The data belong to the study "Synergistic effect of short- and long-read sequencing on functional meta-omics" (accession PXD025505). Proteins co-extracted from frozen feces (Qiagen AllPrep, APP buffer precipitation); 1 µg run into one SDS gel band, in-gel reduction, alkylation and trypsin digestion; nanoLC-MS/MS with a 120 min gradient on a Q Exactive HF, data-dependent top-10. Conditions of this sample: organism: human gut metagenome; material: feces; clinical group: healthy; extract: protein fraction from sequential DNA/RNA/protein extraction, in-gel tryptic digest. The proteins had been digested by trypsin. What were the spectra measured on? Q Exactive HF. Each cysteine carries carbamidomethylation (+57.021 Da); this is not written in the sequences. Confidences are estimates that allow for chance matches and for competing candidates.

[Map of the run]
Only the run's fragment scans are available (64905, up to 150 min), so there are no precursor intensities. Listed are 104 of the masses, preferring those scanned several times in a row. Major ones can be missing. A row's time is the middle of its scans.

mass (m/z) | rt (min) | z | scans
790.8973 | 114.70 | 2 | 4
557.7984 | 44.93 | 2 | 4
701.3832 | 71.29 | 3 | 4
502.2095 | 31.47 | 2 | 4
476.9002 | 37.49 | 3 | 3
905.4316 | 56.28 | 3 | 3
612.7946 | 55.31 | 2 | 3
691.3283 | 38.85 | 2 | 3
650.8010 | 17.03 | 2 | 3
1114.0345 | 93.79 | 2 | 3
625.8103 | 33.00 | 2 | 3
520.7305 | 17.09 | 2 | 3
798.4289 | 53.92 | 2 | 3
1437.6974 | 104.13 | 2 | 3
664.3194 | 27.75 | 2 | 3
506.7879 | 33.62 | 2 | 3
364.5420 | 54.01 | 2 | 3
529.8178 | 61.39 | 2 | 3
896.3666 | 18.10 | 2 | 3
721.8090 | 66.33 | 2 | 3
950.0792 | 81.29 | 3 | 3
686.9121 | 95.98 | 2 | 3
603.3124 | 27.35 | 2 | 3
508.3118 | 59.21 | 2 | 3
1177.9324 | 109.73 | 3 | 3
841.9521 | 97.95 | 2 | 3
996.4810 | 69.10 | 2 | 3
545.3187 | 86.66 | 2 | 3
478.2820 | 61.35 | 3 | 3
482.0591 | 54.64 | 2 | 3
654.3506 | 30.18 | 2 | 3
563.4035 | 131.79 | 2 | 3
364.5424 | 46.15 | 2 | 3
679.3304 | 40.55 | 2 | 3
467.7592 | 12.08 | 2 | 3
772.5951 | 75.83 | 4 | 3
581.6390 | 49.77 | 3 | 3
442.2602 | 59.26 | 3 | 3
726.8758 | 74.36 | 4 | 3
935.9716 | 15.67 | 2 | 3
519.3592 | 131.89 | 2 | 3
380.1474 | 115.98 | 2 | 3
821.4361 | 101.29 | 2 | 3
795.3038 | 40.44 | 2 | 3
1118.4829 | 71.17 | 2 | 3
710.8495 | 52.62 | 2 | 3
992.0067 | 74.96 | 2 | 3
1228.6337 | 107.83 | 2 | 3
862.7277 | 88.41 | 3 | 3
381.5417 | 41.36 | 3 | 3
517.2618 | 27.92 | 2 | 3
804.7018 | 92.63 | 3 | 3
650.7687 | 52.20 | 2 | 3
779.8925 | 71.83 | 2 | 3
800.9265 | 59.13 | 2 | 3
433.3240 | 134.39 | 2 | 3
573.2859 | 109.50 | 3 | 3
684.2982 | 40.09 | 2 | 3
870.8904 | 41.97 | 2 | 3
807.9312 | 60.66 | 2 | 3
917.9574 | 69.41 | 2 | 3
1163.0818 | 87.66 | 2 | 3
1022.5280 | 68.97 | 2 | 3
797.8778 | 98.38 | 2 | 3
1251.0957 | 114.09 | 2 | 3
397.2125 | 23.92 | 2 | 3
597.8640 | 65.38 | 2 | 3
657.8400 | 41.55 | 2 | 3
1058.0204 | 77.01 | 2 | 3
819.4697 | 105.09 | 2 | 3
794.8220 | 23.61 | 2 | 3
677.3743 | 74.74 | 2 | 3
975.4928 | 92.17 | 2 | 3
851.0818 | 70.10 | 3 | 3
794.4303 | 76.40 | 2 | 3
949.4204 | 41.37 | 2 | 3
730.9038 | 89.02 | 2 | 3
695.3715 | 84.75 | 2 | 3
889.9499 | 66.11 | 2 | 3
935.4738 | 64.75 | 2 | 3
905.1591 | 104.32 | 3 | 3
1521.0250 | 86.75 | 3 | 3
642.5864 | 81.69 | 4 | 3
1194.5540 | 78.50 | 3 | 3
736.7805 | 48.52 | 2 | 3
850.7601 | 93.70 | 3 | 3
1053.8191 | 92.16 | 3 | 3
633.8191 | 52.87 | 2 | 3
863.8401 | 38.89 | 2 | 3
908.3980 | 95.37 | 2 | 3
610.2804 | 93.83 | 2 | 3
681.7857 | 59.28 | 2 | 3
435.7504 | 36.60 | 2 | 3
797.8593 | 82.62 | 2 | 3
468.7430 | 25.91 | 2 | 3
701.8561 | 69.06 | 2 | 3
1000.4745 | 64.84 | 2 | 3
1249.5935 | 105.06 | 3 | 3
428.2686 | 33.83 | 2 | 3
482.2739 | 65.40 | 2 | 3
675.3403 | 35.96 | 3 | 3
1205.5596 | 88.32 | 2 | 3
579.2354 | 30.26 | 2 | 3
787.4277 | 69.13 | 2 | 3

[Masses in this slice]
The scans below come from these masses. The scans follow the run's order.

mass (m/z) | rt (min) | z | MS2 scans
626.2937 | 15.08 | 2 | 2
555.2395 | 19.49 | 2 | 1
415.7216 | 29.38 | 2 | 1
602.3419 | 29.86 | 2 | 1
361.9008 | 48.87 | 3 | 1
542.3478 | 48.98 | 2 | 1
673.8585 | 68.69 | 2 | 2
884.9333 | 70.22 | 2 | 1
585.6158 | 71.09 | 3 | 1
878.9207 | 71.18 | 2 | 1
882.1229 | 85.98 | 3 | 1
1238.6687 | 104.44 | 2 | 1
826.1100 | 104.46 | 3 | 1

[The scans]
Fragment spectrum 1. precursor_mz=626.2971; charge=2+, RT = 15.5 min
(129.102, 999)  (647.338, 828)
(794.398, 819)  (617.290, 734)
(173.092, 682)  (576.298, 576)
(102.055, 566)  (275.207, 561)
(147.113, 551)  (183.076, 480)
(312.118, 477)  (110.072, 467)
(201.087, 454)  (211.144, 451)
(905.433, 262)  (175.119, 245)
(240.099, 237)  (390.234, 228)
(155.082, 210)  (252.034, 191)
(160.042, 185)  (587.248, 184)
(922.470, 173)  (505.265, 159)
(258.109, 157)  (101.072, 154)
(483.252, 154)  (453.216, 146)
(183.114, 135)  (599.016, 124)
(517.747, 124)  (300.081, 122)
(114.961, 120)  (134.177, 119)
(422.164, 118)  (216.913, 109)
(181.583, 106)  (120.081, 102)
Sequence: EAEQFAADDKK 0.99
Fragment annotation:
101.072  immonium Q
102.055  a1
120.081  immonium F
129.102  y1-18
147.113  y1
173.092  a2
183.076  b2-18
201.087  b2
240.099  EQ-18 internal
258.109  EQ internal
275.207  y2
312.118  b3-18
390.234  y3
453.216  y8-17^2+
505.265  y4
517.747  y9-17^2+
576.298  y5
587.248  b5-18
617.290  parent-18^2+
647.338  y6
794.398  y7
905.433  y8-17
922.470  y8

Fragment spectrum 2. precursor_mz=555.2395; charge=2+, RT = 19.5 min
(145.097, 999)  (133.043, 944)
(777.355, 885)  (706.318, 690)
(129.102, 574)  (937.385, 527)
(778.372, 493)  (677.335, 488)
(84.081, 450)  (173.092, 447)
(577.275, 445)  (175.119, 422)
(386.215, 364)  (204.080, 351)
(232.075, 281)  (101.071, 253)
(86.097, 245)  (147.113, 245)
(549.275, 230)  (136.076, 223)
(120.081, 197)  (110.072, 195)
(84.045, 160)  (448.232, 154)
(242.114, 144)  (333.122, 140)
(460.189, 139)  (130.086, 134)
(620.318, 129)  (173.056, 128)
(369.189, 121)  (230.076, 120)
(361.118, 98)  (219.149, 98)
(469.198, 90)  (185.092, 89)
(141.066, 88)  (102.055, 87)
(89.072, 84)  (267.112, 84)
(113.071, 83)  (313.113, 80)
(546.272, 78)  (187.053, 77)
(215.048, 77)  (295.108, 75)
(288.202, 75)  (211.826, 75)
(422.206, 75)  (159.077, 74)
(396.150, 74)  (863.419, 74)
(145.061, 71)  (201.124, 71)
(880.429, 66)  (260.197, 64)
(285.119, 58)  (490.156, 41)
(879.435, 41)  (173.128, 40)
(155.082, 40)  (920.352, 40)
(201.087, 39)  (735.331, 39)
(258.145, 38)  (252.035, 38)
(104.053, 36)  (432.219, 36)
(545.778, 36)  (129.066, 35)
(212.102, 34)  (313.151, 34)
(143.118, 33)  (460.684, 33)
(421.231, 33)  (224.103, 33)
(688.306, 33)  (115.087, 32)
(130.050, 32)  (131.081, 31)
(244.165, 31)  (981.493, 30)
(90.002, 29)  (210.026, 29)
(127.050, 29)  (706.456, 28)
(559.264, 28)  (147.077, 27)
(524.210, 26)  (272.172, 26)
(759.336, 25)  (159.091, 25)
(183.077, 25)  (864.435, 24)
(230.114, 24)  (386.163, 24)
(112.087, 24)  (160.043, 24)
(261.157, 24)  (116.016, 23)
Sequence: TACAEECIR 0.99
Fragment annotation:
84.045  immonium E-18
86.097  immonium L/I
102.055  immonium E
112.087  immonium R-17
133.043  immonium C(cam)
145.097  a2
155.082  b2-18
173.092  b2
175.119  y1
288.202  y2
333.122  b3
361.118  CAE internal
448.232  y3
460.189  y7-18^2+
460.684  y7-17^2+
469.198  y7^2+
490.156  CAEE internal
559.264  y4-18
577.275  y4
688.306  y5-18
706.318  y5
777.355  y6
920.352  y7-17
937.385  y7

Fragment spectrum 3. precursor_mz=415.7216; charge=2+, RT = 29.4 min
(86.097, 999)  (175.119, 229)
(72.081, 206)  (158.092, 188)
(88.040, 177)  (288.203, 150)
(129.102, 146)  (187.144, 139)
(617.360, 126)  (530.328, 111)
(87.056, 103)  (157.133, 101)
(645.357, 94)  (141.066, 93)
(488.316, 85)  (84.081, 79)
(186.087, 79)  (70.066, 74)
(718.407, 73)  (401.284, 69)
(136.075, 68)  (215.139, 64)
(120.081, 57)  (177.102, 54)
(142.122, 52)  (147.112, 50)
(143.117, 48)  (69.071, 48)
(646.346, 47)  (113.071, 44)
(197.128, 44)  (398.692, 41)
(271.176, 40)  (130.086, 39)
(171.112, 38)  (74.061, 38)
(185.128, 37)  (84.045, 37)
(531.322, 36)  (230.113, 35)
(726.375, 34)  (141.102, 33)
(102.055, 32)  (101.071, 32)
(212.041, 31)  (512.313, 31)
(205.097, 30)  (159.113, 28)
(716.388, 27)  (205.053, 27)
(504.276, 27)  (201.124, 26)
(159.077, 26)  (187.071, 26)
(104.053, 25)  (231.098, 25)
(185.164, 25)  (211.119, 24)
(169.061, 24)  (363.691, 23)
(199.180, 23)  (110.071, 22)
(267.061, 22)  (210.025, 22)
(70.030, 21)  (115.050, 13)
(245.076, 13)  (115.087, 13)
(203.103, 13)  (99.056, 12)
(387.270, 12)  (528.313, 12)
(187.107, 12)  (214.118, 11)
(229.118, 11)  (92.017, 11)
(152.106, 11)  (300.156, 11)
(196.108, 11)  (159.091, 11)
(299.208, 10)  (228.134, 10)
Sequence: NADELLR 0.95
Fragment annotation:
84.045  immonium E-18
86.097  immonium L/I
87.056  a1
88.040  immonium D
102.055  immonium E
158.092  a2
159.077  AD-28 internal
169.061  b2-17
175.119  y1
186.087  b2
187.071  AD internal
245.076  DE internal
271.176  y2-17
288.203  y2
401.284  y3
512.313  y4-18
530.328  y4
645.357  y5
716.388  y6

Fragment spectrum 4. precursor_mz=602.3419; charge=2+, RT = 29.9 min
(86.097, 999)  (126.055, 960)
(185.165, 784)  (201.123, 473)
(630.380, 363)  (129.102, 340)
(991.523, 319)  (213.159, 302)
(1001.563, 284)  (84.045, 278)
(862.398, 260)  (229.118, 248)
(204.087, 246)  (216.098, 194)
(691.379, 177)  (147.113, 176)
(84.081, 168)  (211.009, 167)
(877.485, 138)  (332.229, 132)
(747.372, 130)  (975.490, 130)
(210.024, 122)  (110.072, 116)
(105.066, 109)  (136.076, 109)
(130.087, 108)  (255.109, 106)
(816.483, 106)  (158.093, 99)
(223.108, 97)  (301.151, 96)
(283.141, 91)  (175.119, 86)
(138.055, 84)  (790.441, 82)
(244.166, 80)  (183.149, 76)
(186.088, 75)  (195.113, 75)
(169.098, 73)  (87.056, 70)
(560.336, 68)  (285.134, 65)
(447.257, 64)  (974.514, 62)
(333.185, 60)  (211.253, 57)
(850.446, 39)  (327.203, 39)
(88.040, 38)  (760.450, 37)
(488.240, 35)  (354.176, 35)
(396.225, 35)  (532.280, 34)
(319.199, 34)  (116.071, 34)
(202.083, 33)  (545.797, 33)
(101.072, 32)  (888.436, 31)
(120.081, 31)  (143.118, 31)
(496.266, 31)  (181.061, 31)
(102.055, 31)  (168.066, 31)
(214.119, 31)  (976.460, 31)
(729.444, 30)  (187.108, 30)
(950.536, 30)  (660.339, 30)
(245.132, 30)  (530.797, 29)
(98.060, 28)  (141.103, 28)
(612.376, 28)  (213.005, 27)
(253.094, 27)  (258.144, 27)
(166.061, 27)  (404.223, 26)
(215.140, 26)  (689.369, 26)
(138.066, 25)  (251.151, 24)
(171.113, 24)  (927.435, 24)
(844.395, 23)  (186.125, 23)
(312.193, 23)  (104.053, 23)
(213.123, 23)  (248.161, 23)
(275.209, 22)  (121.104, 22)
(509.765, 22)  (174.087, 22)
Sequence: LVNSVMLDGKK 0.99
Fragment annotation:
84.081  immonium K-17
86.097  immonium L/I
87.056  immonium N
88.040  immonium D
104.053  immonium M
129.102  y1-18
130.087  y1-17
147.113  y1
185.165  a2
213.159  b2
275.209  y2
283.141  VNS-18 internal
301.151  VNS internal
327.203  b3
332.229  y3
396.225  b4-18
447.257  y4
496.266  y9^2+
545.797  y10^2+
560.336  y5
691.379  y6
790.441  y7
877.485  y8
991.523  y9

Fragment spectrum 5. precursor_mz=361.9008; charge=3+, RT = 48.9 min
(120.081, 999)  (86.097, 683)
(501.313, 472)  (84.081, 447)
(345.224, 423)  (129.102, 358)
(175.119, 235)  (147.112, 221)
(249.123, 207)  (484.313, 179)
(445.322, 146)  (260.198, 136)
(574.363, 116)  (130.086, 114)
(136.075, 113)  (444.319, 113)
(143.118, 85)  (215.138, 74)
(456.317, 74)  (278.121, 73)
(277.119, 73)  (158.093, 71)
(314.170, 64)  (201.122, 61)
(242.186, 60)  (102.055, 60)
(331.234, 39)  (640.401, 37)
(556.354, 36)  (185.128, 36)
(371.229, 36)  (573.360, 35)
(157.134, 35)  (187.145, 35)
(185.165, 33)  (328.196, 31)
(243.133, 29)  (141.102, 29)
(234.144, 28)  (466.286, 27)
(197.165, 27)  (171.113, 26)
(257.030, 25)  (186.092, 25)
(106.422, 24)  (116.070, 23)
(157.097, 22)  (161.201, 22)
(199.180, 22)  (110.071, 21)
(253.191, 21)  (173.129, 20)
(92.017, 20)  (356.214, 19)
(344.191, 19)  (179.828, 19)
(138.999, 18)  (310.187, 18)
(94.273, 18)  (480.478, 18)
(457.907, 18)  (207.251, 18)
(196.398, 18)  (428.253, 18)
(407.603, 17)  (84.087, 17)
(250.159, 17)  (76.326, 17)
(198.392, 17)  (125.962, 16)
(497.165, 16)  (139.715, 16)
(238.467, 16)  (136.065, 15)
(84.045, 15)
Sequence: KLEIVGVGLR 0.99
Fragment annotation:
84.045  immonium E-18
84.081  immonium K-17
86.097  immonium L/I
102.055  immonium E
158.093  y1-17
175.119  y1
234.144  b4-17^2+
242.186  b2
328.196  y3-17
345.224  y3
371.229  b3
456.317  a4
484.313  b4
501.313  y5
640.401  b6

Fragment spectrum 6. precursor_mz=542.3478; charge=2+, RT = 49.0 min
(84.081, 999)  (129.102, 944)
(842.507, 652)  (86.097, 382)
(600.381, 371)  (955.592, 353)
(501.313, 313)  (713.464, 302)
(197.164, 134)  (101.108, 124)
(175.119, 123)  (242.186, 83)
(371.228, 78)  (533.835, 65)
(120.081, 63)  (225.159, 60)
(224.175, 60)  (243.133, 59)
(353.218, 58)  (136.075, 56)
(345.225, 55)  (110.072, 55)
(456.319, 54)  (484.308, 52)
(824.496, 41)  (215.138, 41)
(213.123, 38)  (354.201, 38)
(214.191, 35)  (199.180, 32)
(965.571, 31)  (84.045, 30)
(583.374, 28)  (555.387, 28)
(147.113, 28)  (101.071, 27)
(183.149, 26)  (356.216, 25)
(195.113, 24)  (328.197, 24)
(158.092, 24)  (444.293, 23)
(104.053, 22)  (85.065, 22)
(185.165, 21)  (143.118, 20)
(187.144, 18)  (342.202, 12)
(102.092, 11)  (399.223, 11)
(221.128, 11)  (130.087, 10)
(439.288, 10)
Same neutral mass as scan 5, at another charge and at about the same time. The peaks in common include that scan's b2, b3, b4, y1, y3 and y5.
Sequence: KLEIVGVGLR 0.99
Fragment annotation:
84.045  immonium E-18
84.081  immonium K-17
86.097  immonium L/I
101.108  a1
158.092  y1-17
175.119  y1
214.191  a2
215.138  LE-28 internal
224.175  b2-18
225.159  b2-17
242.186  b2
243.133  LE internal
328.197  y3-17
342.202  EIV internal
345.225  y3
353.218  b3-18
354.201  b3-17
356.216  LEI internal
371.228  b3
399.223  EIVG internal
444.293  y4
456.319  a4
484.308  b4
501.313  y5
533.835  parent-17^2+
555.387  a5
583.374  b5
600.381  y6
713.464  y7
824.496  y8-18
842.507  y8
955.592  y9

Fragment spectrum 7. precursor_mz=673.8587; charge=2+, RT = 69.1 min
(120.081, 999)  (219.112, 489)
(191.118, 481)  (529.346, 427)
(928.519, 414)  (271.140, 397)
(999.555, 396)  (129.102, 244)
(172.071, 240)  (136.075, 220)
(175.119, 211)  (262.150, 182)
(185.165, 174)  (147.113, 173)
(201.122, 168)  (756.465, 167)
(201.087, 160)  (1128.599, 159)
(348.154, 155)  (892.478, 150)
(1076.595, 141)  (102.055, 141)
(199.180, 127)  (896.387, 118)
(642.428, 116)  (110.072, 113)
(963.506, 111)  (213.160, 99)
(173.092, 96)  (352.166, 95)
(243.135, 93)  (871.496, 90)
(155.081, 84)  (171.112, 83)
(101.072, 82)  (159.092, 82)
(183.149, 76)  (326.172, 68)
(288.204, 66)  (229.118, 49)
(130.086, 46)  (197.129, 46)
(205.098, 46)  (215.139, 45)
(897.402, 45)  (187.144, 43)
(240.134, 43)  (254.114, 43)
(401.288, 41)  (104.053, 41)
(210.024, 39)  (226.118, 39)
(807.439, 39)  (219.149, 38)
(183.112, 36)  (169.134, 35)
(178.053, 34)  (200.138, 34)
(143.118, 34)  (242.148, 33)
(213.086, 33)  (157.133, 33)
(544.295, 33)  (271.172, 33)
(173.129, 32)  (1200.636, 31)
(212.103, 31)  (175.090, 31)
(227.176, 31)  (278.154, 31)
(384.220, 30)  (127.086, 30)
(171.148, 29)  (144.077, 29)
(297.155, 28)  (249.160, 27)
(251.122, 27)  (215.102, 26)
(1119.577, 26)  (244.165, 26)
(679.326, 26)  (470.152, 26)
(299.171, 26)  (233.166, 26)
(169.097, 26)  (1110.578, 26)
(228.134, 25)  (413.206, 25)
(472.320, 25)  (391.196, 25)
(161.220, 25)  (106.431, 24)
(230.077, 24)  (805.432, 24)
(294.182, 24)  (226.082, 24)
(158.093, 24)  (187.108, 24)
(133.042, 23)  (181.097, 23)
Sequence: FAEAGDNIGALLR 0.99
Fragment annotation:
102.055  immonium E
120.081  immonium F
143.118  IG-28 internal
158.093  y1-17
171.112  IG internal
173.092  AE-28 internal
175.119  y1
191.118  a2
199.180  LL-28 internal
200.138  NI-28 internal
201.087  AE internal
219.112  b2
227.176  LL internal
228.134  NI internal
230.077  DN internal
242.148  IGA internal
271.172  y2-17
288.204  y2
348.154  b3
401.288  y3
472.320  y4
529.346  y5
642.428  y6
756.465  y7
871.496  y8
928.519  y9
999.555  y10
1110.578  y11-18
1128.599  y11

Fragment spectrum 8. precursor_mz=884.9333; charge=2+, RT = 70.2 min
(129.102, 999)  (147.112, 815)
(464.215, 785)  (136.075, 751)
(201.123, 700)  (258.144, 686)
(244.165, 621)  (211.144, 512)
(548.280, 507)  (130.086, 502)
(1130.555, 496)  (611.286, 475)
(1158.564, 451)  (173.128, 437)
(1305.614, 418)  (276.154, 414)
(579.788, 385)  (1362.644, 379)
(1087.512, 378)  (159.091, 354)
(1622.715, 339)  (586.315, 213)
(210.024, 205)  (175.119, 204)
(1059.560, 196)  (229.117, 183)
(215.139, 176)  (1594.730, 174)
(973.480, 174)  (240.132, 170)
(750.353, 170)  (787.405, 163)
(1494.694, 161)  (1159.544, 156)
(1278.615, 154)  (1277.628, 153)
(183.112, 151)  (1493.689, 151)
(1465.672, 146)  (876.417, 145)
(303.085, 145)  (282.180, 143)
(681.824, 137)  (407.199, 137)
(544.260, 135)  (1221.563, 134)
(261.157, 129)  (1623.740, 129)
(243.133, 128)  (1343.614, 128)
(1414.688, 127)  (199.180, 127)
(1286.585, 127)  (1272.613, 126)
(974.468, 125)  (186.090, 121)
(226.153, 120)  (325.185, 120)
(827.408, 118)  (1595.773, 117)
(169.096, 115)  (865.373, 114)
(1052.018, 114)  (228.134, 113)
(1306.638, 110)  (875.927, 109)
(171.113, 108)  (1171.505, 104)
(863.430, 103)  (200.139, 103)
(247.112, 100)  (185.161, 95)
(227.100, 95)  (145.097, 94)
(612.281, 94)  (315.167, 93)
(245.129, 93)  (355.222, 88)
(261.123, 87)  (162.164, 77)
Sequence: no confident match

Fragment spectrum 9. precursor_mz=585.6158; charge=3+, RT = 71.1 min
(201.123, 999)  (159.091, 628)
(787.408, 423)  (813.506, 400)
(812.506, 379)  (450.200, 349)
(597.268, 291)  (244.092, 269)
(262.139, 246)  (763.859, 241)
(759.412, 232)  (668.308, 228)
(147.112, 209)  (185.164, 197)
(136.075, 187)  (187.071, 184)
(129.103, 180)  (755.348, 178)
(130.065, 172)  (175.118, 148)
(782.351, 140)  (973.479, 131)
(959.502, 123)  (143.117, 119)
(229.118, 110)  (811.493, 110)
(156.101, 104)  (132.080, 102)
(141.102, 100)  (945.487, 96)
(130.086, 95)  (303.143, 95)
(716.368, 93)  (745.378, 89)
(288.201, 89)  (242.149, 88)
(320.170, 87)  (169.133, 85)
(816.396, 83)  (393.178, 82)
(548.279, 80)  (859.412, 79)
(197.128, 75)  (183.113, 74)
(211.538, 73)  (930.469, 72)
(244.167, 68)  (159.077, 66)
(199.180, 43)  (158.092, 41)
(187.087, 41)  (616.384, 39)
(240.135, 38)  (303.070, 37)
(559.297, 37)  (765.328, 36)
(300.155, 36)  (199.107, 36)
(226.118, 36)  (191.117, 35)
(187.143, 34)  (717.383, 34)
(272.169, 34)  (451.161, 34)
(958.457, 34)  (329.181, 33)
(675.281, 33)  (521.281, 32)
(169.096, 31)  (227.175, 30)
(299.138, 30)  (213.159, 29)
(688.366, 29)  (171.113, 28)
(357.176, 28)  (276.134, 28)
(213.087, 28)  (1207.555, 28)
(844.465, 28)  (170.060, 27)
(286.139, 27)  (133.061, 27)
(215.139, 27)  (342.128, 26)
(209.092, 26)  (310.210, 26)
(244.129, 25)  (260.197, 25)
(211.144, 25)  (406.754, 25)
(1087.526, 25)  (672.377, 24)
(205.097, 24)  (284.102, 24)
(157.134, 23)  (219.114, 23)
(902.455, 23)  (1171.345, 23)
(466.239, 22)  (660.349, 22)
Sequence: DIYRPAAWNAFGMDK 0.99
Fragment annotation:
129.103  y1-18
130.086  y1-17
136.075  immonium Y
141.102  PA-28 internal
147.112  y1
159.091  immonium W
169.096  PA internal
191.117  AF-28 internal
201.123  a2
205.097  FG internal
219.114  AF internal
229.118  b2
240.135  PAA internal
244.129  y2-18
262.139  y2
276.134  AFG internal
299.138  y5^2+
320.170  YR internal
393.178  y3
450.200  y4
451.161  FGMD internal
548.279  b4
597.268  y5
668.308  y6
716.368  b6
755.348  y13-17^2+
759.412  a7
763.859  y13^2+
765.328  y7-17
782.351  y7
787.408  b7
945.487  a8
973.479  b8
1087.526  b9
1207.555  y11

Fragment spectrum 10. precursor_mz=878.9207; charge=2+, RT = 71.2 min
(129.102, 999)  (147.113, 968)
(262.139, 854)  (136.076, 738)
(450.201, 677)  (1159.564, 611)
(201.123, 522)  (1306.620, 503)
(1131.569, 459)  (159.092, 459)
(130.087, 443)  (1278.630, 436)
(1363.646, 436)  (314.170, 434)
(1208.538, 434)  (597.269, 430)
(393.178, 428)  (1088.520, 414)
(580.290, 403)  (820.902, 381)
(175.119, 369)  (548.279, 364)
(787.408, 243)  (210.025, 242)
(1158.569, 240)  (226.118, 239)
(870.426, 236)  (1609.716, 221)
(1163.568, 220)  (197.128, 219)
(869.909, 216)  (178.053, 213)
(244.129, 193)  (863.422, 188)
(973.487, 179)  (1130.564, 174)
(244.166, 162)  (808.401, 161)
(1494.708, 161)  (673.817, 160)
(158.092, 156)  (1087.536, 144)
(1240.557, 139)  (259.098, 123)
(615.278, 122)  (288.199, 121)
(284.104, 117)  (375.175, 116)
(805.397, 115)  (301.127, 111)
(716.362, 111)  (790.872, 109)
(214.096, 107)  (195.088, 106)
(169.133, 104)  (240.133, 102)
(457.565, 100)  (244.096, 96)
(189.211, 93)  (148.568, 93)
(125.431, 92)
Sequence: DIYRPAAWN(deam)AFGMDK selected as M+1 0.90
Fragment annotation:
129.102  y1-18
130.087  y1-17
136.076  immonium Y
147.113  y1
159.092  immonium W
201.123  a2
240.133  PAA internal
244.129  y2-18
262.139  y2
375.175  y3-18
393.178  y3
450.201  y4
548.279  b4
580.290  b10^2+
597.269  y5
673.817  b12-17^2+
716.362  b6
787.408  b7
820.902  y14^2+
869.909  parent-17^2+
973.487  b8
1088.520  b9
1159.564  b10
1208.538  y11
1278.630  a11
1306.620  b11
1363.646  b12
1494.708  b13
1609.716  b14

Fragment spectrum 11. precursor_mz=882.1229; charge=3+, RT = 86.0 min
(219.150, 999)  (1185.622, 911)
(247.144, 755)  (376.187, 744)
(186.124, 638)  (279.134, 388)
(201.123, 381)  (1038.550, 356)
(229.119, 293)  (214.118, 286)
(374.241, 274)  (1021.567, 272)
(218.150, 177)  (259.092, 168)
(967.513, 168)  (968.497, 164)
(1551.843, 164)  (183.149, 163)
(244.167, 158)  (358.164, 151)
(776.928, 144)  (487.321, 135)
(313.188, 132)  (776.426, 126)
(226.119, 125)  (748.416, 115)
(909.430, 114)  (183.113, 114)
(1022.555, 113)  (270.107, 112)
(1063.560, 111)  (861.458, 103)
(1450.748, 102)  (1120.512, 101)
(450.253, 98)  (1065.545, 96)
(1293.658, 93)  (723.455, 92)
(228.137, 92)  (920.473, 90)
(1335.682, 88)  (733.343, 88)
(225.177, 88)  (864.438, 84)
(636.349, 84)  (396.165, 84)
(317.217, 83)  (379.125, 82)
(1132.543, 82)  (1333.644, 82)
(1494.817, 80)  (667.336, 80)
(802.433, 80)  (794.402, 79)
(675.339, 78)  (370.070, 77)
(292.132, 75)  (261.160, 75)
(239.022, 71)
Sequence: FVEVEEATADGPLVFADEHVIGVAK selected as M+2 0.99
Fragment annotation:
201.123  y2-17
218.150  y2
219.150  a2
229.119  VE internal
244.167  y5^2+
247.144  b2
259.092  EE internal
270.107  DGP internal
317.217  y3
374.241  y4
376.187  b3
487.321  y5
723.455  y7
733.343  b6
776.426  y15^2+
776.928  y15^2+ isotope
967.513  y9
1038.550  y10
1185.622  y11
1494.817  y14
1551.843  y15

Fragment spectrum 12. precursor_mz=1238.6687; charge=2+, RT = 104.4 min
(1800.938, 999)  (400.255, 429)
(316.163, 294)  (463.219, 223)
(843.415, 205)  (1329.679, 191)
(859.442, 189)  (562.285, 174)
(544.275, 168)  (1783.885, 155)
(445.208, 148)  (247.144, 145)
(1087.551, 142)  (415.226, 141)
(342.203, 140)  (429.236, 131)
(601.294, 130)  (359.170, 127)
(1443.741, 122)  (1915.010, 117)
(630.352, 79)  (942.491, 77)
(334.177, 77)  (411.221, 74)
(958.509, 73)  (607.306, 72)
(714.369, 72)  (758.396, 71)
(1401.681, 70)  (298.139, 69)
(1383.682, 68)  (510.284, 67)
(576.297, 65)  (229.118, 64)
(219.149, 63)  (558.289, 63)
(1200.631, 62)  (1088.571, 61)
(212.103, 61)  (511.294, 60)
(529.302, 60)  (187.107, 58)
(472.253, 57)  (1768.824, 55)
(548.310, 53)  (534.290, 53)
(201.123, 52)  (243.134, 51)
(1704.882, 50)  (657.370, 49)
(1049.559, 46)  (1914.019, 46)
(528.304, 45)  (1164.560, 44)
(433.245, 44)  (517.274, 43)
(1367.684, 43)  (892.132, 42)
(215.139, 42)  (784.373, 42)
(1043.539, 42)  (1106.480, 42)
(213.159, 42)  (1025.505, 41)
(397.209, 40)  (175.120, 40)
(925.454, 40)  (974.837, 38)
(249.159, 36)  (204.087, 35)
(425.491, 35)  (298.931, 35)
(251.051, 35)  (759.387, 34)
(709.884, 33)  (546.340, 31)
Sequence: VFSVEIPNFIELEVTQTEPGVK selected as M+1 0.90
Fragment annotation:
187.107  SV internal
201.123  VT internal
212.103  PN internal
215.139  EI-28 internal
219.149  a2
229.118  VE internal
243.134  EI internal
247.144  b2
316.163  b3-18
334.177  b3
342.203  VEI internal
359.170  PNF internal
400.255  y4
415.226  b4-18
429.236  SVEI internal
433.245  b4
463.219  FSVE internal
472.253  IPNF internal
511.294  y5-18
529.302  y5
534.290  a5
544.275  b5-18
562.285  b5
601.294  PNFIE internal
630.352  y6
657.370  b6-18
758.396  y7
859.442  y8
958.509  y9
1087.551  y10
1200.631  y11
1329.679  y12
1783.885  y16-17
1800.938  y16
1914.019  y17
1915.010  y17 isotope

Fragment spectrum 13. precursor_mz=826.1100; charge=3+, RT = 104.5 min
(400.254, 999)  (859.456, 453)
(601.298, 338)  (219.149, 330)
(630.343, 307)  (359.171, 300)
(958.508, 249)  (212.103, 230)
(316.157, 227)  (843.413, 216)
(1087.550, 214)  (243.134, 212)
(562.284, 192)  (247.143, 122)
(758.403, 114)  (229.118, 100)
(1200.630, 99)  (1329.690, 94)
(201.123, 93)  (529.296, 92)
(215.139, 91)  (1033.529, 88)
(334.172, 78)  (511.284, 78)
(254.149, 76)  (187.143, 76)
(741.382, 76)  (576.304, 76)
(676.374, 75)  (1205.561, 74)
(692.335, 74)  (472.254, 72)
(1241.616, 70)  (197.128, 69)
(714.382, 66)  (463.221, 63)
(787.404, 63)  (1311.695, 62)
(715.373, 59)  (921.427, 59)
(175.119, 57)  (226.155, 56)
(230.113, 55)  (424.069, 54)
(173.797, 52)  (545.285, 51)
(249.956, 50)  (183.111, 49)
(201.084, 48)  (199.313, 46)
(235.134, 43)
Sequence: VFSVEIPNFIELEVTQTEPGVK selected as M+1 0.99
Fragment annotation:
183.111  VT-18 internal
201.123  VT internal
212.103  PN internal
215.139  EI-28 internal
219.149  a2
229.118  VE internal
230.113  TQ internal
243.134  EI internal
247.143  b2
254.149  PGV internal
334.172  b3
359.171  PNF internal
400.254  y4
472.254  IPNF internal
511.284  y5-18
529.296  y5
562.284  b5
601.298  PNFIE internal
630.343  y6
714.382  PNFIEL internal
741.382  y7-17
758.403  y7
859.456  y8
958.508  y9
1033.529  b9
1087.550  y10
1200.630  y11
1329.690  y12

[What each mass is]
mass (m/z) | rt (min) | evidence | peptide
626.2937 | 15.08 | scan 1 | EAEQFAADDKK
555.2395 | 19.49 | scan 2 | TACAEECIR
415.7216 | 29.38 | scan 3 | NADELLR
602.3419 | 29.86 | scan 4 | LVNSVMLDGKK
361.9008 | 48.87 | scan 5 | KLEIVGVGLR
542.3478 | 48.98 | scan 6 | KLEIVGVGLR
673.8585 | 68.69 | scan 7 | FAEAGDNIGALLR
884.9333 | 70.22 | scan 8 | not assigned
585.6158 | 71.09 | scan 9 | DIYRPAAWNAFGMDK
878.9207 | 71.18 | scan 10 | DIYRPAAWN(deam)AFGMDK selected as M+1
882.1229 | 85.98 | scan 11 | FVEVEEATADGPLVFADEHVIGVAK selected as M+2
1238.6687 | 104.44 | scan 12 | VFSVEIPNFIELEVTQTEPGVK selected as M+1
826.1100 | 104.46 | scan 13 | VFSVEIPNFIELEVTQTEPGVK selected as M+1